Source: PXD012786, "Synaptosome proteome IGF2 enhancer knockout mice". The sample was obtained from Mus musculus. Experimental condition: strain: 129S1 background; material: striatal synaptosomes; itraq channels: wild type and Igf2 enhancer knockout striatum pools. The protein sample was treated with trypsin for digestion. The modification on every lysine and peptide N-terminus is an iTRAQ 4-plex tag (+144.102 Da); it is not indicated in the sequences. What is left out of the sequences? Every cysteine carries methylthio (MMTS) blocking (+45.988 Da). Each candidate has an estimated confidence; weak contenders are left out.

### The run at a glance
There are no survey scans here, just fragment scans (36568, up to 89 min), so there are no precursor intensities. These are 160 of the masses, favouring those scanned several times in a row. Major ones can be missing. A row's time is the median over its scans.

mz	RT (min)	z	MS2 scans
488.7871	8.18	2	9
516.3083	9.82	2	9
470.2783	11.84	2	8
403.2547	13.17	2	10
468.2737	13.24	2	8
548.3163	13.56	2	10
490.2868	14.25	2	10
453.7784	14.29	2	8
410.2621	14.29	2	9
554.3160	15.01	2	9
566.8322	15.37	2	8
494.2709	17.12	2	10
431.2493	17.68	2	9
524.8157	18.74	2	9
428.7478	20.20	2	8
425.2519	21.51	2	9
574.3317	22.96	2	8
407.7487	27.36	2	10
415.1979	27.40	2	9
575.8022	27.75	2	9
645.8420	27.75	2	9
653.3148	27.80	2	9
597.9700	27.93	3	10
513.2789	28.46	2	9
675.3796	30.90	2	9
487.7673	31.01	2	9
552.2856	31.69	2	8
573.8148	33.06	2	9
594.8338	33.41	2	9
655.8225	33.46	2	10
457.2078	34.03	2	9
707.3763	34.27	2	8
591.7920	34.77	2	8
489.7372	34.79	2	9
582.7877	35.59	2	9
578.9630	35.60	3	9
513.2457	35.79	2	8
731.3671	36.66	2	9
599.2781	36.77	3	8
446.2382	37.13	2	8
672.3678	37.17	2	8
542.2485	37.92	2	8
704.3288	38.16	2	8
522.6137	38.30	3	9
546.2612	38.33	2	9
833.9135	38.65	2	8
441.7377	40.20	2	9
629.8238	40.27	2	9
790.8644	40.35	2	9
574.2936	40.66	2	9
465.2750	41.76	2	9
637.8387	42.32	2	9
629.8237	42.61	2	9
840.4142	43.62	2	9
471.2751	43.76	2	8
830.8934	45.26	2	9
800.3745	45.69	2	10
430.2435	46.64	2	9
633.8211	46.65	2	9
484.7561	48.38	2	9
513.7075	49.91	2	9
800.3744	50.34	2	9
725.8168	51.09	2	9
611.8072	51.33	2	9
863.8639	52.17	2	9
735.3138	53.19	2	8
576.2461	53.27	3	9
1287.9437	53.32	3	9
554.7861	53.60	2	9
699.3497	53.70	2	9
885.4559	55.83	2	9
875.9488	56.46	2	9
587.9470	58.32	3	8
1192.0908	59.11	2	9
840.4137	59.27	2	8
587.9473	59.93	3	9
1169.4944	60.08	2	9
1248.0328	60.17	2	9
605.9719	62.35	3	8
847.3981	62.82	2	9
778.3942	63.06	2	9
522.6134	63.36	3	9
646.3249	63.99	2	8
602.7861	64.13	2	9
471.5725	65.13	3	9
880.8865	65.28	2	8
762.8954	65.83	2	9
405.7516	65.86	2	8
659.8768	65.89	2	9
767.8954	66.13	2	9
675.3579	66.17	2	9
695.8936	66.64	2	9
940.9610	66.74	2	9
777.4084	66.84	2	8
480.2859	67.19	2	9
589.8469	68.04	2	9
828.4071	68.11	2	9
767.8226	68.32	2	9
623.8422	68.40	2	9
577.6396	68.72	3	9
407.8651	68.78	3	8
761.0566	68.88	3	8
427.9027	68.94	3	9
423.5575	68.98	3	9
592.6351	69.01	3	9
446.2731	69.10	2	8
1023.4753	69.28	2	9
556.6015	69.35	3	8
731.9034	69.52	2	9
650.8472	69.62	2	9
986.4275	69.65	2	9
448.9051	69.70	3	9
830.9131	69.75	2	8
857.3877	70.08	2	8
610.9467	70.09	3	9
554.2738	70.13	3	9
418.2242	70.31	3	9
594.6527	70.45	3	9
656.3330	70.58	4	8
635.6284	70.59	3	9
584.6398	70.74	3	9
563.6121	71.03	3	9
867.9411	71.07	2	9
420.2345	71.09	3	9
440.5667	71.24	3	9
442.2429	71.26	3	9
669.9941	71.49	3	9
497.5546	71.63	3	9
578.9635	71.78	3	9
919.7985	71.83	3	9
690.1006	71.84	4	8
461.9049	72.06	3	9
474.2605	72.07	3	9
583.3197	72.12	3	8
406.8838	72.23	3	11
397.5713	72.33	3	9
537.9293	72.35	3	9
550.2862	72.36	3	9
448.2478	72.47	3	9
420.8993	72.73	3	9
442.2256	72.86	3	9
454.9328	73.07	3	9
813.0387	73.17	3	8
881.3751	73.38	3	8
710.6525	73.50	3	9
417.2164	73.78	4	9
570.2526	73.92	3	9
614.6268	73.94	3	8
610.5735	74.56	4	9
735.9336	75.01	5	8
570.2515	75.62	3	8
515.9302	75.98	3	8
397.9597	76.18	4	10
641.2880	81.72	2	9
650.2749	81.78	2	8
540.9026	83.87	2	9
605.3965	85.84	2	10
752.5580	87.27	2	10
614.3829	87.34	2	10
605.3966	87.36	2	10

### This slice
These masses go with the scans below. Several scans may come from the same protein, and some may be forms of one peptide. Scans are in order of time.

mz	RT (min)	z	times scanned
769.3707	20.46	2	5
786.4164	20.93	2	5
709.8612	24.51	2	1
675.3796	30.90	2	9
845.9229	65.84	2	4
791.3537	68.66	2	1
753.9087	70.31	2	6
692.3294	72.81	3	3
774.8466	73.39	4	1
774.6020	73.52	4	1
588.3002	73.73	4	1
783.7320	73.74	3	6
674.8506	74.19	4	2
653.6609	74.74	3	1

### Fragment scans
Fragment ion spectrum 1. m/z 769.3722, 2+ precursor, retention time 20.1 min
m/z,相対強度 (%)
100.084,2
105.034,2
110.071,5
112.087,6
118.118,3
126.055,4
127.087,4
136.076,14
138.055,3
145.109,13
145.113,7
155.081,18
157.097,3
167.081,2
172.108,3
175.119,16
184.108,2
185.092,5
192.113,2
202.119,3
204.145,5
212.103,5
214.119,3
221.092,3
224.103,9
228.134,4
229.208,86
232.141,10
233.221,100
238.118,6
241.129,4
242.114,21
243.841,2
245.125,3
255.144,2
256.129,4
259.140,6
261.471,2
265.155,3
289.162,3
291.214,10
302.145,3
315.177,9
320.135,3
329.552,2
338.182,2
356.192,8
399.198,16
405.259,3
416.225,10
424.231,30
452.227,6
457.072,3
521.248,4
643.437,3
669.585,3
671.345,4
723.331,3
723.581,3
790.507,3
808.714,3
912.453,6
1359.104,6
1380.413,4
Best candidate: SGYSSPGSPGTPGSR - 99%
Protein: Microtubule-associated protein tau (Mapt, P10637)
Assignments: y1 (175.119), y4 (416.225), y7 (671.345), y10 (912.453), b1 (232.141), b2 (289.162), b3 (452.227), y2-NH3 (245.125), y3-NH3 (302.145), y4-NH3 (399.198), b4-H2O (521.248), a1 (204.145), a3 (424.231), internal SPG-H2O (224.103), internal PGT-H2O (238.118), internal SPG (242.114), internal PGT (256.129), imm(R-NH3) (112.087), imm(Y) (136.076), tag ion (145.109)

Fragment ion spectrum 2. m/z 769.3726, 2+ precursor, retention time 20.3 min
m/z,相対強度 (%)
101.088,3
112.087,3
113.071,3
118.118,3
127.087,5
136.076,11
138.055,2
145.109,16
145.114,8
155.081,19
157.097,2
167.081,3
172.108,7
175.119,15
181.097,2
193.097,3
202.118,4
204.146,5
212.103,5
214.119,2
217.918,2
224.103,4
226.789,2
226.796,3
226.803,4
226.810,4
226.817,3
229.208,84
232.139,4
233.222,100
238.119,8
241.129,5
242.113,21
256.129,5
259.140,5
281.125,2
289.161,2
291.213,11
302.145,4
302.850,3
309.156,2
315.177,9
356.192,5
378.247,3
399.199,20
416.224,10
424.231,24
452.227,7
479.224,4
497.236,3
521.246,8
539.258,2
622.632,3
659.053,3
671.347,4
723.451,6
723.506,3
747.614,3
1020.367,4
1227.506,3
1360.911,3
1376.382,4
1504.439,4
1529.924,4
Same precursor as scan 1 and at about the same time. Shared peaks include scan 1's b1, b2, b3, y1, y4 and y7.
Best candidate: SGYSSPGSPGTPGSR - 99%
Protein: Microtubule-associated protein tau (Mapt, P10637)
Assignments: y1 (175.119), y4 (416.224), y7 (671.347), b1 (232.139), b2 (289.161), b3 (452.227), b4 (539.258), y3-NH3 (302.145), y4-NH3 (399.199), b4-H2O (521.246), a1 (204.146), a3 (424.231), internal SPG-H2O (224.103), internal PGT-H2O (238.119), internal SPG (242.113), internal PGT (256.129), internal PGSPGT (497.236), imm(R-NH3) (112.087), imm(Y) (136.076), tag ion (145.109)

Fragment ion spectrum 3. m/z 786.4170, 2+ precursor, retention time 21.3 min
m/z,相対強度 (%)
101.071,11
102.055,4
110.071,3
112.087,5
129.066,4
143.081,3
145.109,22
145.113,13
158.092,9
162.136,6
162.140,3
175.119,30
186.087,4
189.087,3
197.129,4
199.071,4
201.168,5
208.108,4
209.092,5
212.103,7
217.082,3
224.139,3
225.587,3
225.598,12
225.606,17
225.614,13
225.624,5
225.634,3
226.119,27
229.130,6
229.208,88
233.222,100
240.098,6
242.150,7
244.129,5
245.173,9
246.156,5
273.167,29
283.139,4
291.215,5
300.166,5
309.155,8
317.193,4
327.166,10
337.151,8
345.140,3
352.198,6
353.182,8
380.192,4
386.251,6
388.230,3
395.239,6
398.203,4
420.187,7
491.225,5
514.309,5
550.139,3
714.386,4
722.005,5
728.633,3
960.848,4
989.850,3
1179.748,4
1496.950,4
Best candidate: QLQSEQPQTAAAR - 99%
Protein: V-type proton ATPase subunit H (Atp6v1h, Q8BVE3)
Assignments: y1 (175.119), y2 (246.156), y3 (317.193), y4 (388.230), y7 (714.386), b1 (273.167), b2 (386.251), b3 (514.309), y1-NH3 (158.092), y2-NH3 (229.130), y3-NH3 (300.166), a1 (245.173), imm(Q) (101.071), imm(E) (102.055), imm(R-NH3) (112.087), tag ion (145.109)

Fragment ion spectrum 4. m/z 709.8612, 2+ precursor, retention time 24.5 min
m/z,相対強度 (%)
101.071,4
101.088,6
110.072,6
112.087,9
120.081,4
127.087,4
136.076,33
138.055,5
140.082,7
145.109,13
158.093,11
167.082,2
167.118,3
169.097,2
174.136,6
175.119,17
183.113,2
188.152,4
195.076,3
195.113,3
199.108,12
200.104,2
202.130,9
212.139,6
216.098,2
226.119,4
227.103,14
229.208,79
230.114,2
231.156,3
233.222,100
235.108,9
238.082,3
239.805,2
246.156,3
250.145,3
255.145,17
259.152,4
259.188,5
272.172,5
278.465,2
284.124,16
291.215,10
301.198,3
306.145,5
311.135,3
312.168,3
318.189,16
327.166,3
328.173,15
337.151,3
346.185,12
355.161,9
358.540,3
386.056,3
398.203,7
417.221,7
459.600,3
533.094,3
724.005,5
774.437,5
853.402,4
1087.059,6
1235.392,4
Best candidate: GGSAPEGAAYAAPR - 90%
Protein: Catenin delta-2 (Ctnnd2, O35927)
Assignments: y1 (175.119), y2 (272.172), b1 (202.130), b2 (259.152), b3 (346.185), b4 (417.221), y1-NH3 (158.093), y2-NH3 (255.145), b3-H2O (328.173), a1 (174.136), a2 (231.156), a3 (318.189), internal GAA (200.104), internal GSA (216.098), internal PEG (284.124), internal AAY (306.145), internal APEG (355.161), imm(R-NH3) (112.087), imm(Y) (136.076), tag ion (145.109)

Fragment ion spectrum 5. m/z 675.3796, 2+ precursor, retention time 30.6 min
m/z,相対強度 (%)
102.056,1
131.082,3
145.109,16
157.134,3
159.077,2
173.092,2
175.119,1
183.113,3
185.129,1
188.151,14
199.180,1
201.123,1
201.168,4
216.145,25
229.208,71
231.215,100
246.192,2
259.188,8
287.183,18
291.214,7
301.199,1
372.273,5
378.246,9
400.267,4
Best candidate: AAIISAEGDSK - 60%
Protein: Prohibitin 1 (Phb1, P67778), if the peptide is right
Assignments: y1 (291.214), y2 (378.246), b1 (216.145), b2 (287.183), b3 (400.267), a1 (188.151), a2 (259.188), a3 (372.273), imm(E) (102.056), tag ion (145.109)

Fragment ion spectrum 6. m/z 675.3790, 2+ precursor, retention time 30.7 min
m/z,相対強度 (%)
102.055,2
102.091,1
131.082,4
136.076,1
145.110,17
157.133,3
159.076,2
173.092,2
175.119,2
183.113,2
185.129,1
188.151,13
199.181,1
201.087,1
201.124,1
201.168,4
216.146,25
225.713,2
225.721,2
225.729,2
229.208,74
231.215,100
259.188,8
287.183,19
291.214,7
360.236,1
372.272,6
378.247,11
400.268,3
Best candidate: AAIISAEGDSK - 55%
Protein: Prohibitin 1 (Phb1, P67778), if the peptide is right
Assignments: y1 (291.214), y2 (378.247), b1 (216.146), b2 (287.183), b3 (400.268), y2-H2O (360.236), a1 (188.151), a2 (259.188), a3 (372.272), imm(E) (102.055), tag ion (145.110)

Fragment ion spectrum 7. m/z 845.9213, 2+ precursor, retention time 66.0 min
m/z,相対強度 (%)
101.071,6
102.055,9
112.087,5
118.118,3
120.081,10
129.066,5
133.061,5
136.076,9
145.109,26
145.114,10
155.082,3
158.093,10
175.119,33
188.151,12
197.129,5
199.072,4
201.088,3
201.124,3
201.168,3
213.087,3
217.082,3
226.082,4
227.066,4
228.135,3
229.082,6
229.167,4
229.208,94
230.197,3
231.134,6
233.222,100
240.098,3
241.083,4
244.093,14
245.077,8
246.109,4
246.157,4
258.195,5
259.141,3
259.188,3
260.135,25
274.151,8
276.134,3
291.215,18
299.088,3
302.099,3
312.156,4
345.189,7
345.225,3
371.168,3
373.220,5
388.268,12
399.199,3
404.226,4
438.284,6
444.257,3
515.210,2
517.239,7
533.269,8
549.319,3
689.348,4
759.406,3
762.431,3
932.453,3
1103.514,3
Best candidate: LLSGEDVGQDEGATR - 90%
Protein: Spectrin beta chain, erythrocytic (Sptb, P15508)
Assignments: y1 (175.119), y4 (404.226), y5 (533.269), y9 (932.453), b1 (258.195), b6 (759.406), y1-NH3 (158.093), y2-NH3 (259.141), a1 (230.197), imm(Q) (101.071), imm(E) (102.055), imm(R-NH3) (112.087), tag ion (145.109)

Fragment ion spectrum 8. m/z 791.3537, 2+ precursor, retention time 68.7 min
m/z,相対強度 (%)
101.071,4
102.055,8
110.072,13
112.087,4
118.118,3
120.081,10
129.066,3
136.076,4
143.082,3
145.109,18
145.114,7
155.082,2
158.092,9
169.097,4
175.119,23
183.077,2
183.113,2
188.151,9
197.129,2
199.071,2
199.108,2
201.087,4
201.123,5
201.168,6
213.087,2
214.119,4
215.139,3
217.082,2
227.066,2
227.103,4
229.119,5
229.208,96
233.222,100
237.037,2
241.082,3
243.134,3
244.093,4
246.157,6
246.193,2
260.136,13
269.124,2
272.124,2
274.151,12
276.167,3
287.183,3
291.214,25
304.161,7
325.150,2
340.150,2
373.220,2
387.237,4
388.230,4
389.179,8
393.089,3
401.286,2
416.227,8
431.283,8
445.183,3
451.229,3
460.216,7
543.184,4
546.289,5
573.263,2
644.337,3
Best candidate: AAEIDCQDIEER - 90%
Protein: Spectrin beta chain, erythrocytic (Sptb, P15508)
Assignments: y1 (175.119), y2 (304.161), y4 (546.289), b2 (287.183), b3 (416.227), b5 (644.337), y1-NH3 (158.092), a1 (188.151), a3 (388.230), imm(Q) (101.071), imm(E) (102.055), imm(R-NH3) (112.087), tag ion (145.109)

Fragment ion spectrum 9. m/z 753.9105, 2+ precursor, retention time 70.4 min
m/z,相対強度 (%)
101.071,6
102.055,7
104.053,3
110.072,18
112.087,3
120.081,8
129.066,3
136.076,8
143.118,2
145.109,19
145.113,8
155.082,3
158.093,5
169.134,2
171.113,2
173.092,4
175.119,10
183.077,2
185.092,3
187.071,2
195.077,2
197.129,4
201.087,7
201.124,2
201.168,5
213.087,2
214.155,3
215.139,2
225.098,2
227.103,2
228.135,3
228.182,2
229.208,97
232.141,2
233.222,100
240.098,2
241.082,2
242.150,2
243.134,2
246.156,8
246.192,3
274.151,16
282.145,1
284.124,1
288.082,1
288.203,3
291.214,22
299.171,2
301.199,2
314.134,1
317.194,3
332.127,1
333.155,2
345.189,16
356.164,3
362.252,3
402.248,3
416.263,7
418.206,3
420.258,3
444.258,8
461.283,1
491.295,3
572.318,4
Best candidate: EAVQLMAEAEK - 99%
Protein: Beta-soluble NSF attachment protein (Napb, P28663)
Assignments: y1 (291.214), y2 (420.258), y3 (491.295), b1 (274.151), b2 (345.189), b3 (444.258), b4 (572.318), y2-H2O (402.248), a1 (246.156), a2 (317.194), a3 (416.263), internal AVQ (299.171), internal MAE (332.127), imm(Q) (101.071), imm(E) (102.055), imm(M) (104.053), tag ion (145.109)

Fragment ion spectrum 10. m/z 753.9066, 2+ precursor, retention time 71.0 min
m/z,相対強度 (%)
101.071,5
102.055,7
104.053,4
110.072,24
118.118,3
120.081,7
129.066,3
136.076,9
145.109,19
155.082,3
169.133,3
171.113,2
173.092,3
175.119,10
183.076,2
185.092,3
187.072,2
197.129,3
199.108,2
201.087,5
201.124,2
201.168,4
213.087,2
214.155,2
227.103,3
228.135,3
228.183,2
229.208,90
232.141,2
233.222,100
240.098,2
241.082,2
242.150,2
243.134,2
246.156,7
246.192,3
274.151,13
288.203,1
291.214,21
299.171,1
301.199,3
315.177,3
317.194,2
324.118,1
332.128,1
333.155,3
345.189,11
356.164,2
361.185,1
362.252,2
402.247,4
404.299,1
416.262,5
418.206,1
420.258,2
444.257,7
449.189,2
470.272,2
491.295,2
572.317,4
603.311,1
The same precursor as scan 9. The peaks in common include that scan's b1, b2, b3, b4, y1, y2 and y3.
Best candidate: EAVQLMAEAEK - 99%
Protein: Beta-soluble NSF attachment protein (Napb, P28663)
Assignments: y1 (291.214), y2 (420.258), y3 (491.295), b1 (274.151), b2 (345.189), b3 (444.257), b4 (572.317), y2-H2O (402.247), y4-NH3 (603.311), a1 (246.156), a2 (317.194), a3 (416.262), imm(Q) (101.071), imm(E) (102.055), imm(M) (104.053), tag ion (145.109)

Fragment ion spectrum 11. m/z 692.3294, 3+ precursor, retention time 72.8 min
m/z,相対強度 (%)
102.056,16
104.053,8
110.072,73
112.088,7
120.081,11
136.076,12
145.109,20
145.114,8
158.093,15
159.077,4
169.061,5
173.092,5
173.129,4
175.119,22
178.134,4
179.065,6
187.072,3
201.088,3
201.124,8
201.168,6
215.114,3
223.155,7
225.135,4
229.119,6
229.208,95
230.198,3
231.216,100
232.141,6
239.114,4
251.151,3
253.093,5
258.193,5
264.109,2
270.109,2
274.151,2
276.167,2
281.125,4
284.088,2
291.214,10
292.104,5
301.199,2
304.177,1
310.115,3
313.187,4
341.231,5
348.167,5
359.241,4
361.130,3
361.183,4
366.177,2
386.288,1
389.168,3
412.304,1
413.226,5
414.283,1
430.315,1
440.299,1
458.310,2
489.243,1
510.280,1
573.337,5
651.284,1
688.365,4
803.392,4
Best candidate: LTVDDDVAEGTMVGDHTR - 99%
Protein: Neurexin-3 (Nrxn3, Q6P9K9)
Assignments: y1 (175.119), y2 (276.167), y3 (413.226), b1 (258.193), b2 (359.241), b3 (458.310), b4 (573.337), b5 (688.365), b6 (803.392), y1-NH3 (158.093), b2-H2O (341.231), b3-H2O (440.299), a1 (230.198), a3 (430.315), internal GDH (310.115), imm(E) (102.056), imm(M) (104.053), imm(H) (110.072), imm(R-NH3) (112.088), tag ion (145.109)

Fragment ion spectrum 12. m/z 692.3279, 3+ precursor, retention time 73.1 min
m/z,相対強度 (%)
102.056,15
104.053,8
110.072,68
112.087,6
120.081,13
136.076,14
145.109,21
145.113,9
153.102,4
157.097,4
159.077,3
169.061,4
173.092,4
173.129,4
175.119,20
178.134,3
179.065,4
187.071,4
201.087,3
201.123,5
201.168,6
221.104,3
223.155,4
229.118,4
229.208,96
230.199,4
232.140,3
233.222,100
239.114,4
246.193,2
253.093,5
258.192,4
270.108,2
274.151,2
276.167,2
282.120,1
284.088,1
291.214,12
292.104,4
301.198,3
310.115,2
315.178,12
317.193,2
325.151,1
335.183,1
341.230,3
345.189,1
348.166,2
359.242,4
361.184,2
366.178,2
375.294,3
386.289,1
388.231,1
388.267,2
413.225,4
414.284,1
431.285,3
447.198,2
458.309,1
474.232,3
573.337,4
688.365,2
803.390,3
Same precursor as scan 11 and at about the same time. Shared peaks include that scan's b2, b3, b4, b5, b6, y1, y2 and y3.
Best candidate: LTVDDDVAEGTMVGDHTR - 90%
Protein: Neurexin-3 (Nrxn3, Q6P9K9)
Assignments: y1 (175.119), y2 (276.167), y3 (413.225), b1 (258.192), b2 (359.242), b3 (458.309), b4 (573.337), b5 (688.365), b6 (803.390), b2-H2O (341.230), a1 (230.199), internal GDH (310.115), imm(E) (102.056), imm(M) (104.053), imm(H) (110.072), imm(R-NH3) (112.087), tag ion (145.109)

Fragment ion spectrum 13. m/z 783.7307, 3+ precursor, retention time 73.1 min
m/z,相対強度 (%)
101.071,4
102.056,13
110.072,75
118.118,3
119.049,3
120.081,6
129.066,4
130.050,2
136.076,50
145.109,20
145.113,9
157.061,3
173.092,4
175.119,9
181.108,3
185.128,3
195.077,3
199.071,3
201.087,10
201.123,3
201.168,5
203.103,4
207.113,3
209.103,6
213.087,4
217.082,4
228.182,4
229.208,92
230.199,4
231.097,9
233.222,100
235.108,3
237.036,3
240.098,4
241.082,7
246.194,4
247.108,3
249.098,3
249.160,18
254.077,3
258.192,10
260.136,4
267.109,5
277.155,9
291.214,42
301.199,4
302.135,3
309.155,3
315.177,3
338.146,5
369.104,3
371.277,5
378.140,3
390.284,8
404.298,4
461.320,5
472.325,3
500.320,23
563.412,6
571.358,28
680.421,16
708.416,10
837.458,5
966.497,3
Best candidate: LLEAHEEQNSEAYTEAVK - 99%
Protein: Beta-soluble NSF attachment protein (Napb, P28663)
Assignments: y1 (291.214), y2 (390.284), y3 (461.320), b1 (258.192), b2 (371.277), b3 (500.320), b4 (571.358), b5 (708.416), b6 (837.458), b7 (966.497), a1 (230.199), a3 (472.325), a5 (680.421), internal TEA (302.135), internal EAH (338.146), imm(Q) (101.071), imm(E) (102.056), imm(H) (110.072), imm(Y) (136.076), tag ion (145.109)

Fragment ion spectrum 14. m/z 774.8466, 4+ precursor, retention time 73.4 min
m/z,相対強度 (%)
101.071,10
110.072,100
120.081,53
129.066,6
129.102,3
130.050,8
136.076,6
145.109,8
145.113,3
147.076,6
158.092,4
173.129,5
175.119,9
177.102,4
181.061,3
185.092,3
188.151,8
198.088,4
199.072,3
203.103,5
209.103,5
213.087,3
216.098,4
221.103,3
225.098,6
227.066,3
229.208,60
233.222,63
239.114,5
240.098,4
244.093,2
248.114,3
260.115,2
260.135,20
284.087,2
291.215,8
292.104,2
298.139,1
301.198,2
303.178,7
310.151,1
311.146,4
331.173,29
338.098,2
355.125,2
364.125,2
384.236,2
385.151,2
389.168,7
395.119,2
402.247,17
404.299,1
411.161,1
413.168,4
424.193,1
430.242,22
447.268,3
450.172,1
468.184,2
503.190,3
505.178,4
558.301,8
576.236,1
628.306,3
Best candidate: no reliable match

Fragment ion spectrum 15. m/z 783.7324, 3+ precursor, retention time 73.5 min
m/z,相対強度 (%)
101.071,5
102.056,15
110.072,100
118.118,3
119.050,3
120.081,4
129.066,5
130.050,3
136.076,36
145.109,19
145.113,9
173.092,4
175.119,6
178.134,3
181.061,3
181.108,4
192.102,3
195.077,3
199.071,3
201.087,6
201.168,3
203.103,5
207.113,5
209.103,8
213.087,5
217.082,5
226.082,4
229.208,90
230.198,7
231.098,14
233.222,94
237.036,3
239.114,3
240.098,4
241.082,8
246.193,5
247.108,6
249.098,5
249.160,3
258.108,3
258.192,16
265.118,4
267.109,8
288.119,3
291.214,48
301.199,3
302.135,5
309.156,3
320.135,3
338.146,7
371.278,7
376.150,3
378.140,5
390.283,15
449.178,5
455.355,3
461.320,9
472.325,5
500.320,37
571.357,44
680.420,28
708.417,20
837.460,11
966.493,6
The same precursor as scan 13 and at about the same time. Shared peaks include that scan's b3, b4, b5, b6, b7, y1, y2 and y3.
Best candidate: LLEAHEEQNSEAYTEAVK - 99%
Protein: Beta-soluble NSF attachment protein (Napb, P28663)
Assignments: y1 (291.214), y2 (390.283), y3 (461.320), b1 (258.192), b2 (371.278), b3 (500.320), b4 (571.357), b5 (708.417), b6 (837.460), b7 (966.493), a1 (230.198), a3 (472.325), a5 (680.420), internal EA-CO (173.092), internal AH-CO (181.108), internal SE-H2O (199.071), internal EA (201.087), internal TE-CO (203.103), internal AH (209.103), internal TE-H2O (213.087), internal SE (217.082), internal TE (231.098), internal HE-CO (239.114), internal EQ-H2O (240.098), internal YT-H2O (247.108), internal HE-H2O (249.098), internal EQ (258.108), internal YT (265.118), internal HE (267.109), internal SEA (288.119), internal TEA (302.135), internal EAH-H2O (320.135), internal EAH (338.146), imm(Q) (101.071), imm(E) (102.056), imm(H) (110.072), imm(Y) (136.076), tag ion (145.109)

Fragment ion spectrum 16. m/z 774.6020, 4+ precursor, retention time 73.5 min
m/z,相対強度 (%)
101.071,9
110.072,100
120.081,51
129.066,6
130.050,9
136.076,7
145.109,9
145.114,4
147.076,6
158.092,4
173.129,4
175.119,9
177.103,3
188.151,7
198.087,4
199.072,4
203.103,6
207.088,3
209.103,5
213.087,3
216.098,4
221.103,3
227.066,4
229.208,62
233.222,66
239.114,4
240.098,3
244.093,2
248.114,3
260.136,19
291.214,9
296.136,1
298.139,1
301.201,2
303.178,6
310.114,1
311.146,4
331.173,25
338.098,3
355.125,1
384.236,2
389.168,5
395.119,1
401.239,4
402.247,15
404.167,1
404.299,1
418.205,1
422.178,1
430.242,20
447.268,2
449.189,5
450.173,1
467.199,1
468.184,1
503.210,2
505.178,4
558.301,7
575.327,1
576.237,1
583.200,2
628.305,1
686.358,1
Best candidate: DAVQQDGFNSLNTAHTTENHGTGNHSAQ - 90%
Protein: Serine/threonine-protein phosphatase 2B catalytic subunit beta isoform (Ppp3cb, P48453)
Assignments: y1 (147.076), b1 (260.136), b2 (331.173), b3 (430.242), b4 (558.301), b5 (686.358), y1-H2O (129.066), y1-NH3 (130.050), y10-NH3++ (503.210), a2 (303.178), a3 (402.247), internal NT-H2O (198.087), internal TT (203.103), internal AH (209.103), internal NT (216.098), internal HT-H2O (221.103), internal HT (239.114), internal QD (244.093), internal HGT (296.136), imm(Q) (101.071), imm(H) (110.072), imm(F) (120.081), tag ion (145.109)

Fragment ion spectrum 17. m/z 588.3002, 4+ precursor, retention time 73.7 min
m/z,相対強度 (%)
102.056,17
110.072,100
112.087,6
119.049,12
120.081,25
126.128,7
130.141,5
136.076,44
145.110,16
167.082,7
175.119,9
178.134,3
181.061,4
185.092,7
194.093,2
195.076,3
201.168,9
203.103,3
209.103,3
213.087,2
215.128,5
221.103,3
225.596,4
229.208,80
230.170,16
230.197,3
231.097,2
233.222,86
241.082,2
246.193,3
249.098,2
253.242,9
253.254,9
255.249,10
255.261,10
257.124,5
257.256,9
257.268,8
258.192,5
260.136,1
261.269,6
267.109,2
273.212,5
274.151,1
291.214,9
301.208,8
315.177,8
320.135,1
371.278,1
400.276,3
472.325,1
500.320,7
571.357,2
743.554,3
Best candidate: not identified

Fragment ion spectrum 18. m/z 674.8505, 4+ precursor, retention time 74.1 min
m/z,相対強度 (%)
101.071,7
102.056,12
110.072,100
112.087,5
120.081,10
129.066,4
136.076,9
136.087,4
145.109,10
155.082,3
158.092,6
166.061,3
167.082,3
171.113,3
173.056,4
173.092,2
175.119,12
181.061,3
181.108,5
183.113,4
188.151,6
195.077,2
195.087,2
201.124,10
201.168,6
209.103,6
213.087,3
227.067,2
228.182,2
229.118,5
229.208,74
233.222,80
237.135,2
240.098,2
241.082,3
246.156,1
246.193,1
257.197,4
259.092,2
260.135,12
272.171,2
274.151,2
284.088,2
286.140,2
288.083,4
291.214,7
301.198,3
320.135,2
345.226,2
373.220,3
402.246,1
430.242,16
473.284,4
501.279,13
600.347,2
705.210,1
Best candidate: DLGAVAQVHAEN[+0.9840]GDIVEEEQKR - 30%; else DLGAVAQVHAENGDIVEEEQKR picked at isotope +1 - 15%
The extra dalton could be deamidation or an isotope peak.
Protein: Dihydropyrimidinase-related protein 4 (Dpysl4, O35098), if the peptide is right
Assignments for the leading candidate: y1 (175.119), b1 (260.135), b2 (373.220), b3 (430.242), b4 (501.279), b5 (600.347), y1-NH3 (158.092), a2 (345.226), a3 (402.246), a4 (473.284), internal GDI (286.140), internal N[+0.9840]GD (288.083), imm(Q) (101.071), imm(E) (102.056), imm(H) (110.072), imm(R-NH3) (112.087), tag ion (145.109)

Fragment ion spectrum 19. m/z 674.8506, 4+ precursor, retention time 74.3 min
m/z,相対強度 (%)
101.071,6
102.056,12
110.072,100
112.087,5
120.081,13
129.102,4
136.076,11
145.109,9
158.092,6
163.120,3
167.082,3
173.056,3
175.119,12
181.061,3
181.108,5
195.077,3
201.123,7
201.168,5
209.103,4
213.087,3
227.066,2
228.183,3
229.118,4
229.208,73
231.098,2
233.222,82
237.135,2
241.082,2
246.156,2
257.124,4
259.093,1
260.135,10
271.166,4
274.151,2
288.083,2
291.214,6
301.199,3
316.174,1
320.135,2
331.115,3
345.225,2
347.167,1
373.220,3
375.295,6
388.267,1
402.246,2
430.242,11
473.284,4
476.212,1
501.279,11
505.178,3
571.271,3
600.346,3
Best candidate: DLGAVAQVHAEN[+0.9840]GDIVEEEQKR - 25%; else DLGAVAQVHAENGDIVEEEQKR picked at isotope +1 - 15%
The extra dalton could be deamidation or an isotope peak.
Protein: Dihydropyrimidinase-related protein 4 (Dpysl4, O35098), if the peptide is right
Assignments for the leading candidate: y1 (175.119), b1 (260.135), b2 (373.220), b3 (430.242), b4 (501.279), b5 (600.346), y1-NH3 (158.092), a2 (345.225), a3 (402.246), a4 (473.284), internal N[+0.9840]GD (288.083), imm(Q) (101.071), imm(E) (102.056), imm(H) (110.072), imm(R-NH3) (112.087), tag ion (145.109)

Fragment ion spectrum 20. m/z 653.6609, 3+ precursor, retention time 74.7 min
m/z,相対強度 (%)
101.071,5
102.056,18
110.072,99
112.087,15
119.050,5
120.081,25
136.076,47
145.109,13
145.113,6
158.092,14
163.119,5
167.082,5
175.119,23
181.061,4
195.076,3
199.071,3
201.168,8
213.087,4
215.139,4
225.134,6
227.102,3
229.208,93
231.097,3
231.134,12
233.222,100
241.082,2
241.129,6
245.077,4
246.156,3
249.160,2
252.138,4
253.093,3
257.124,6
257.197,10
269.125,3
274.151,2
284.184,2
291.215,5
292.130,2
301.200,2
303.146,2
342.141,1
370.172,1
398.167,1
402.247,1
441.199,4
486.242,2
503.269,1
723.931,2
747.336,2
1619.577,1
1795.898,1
Best candidate: RSDEDYLYREELAR - 90%
Protein: NADPH--cytochrome P450 reductase (Por, P37040)
Assignments: y1 (175.119), y2 (246.156), b3 (503.269), b3++ (252.138), b5 (747.336), y1-NH3 (158.092), b3-NH3 (486.242), imm(E) (102.056), imm(R-NH3) (112.087), imm(Y) (136.076), tag ion (145.109)

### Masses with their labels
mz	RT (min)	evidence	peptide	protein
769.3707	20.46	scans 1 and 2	SGYSSPGSPGTPGSR	Mapt
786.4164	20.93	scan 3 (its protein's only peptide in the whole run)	QLQSEQPQTAAAR	Atp6v1h (rests on one peptide)
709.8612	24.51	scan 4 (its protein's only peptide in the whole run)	GGSAPEGAAYAAPR	Ctnnd2 (rests on one peptide)
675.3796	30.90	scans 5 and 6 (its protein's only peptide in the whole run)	AAIISAEGDSK (uncertain)	Phb1, if the peptide is right (rests on one peptide)
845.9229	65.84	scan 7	LLSGEDVGQDEGATR	Sptb
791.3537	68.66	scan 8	AAEIDCQDIEER	Sptb
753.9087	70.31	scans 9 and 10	EAVQLMAEAEK	Napb
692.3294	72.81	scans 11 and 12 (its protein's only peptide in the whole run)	LTVDDDVAEGTMVGDHTR	Nrxn3 (rests on one peptide)
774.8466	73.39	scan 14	not assigned	-
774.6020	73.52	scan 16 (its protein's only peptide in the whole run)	DAVQQDGFNSLNTAHTTENHGTGNHSAQ	Ppp3cb (rests on one peptide)
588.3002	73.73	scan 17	not assigned	-
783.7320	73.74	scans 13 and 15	LLEAHEEQNSEAYTEAVK	Napb
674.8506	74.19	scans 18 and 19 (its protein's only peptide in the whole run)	DLGAVAQVHAEN[+0.9840]GDIVEEEQKR (only a guess)	Dpysl4, if the peptide is right (rests on one peptide)
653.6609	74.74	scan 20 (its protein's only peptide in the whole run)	RSDEDYLYREELAR	Por (rests on one peptide)

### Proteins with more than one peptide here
- Scans 7 and 8: 2 peptides of Spectrin beta chain, erythrocytic (Sptb, P15508). These scans cover residues 757-771 and 1539-1550 of its 2128 residues.
- Scans 9, 10, 13 and 15: 2 peptides of Beta-soluble NSF attachment protein (Napb, P28663). These scans cover residues 9-19 and 247-264 of its 298 residues.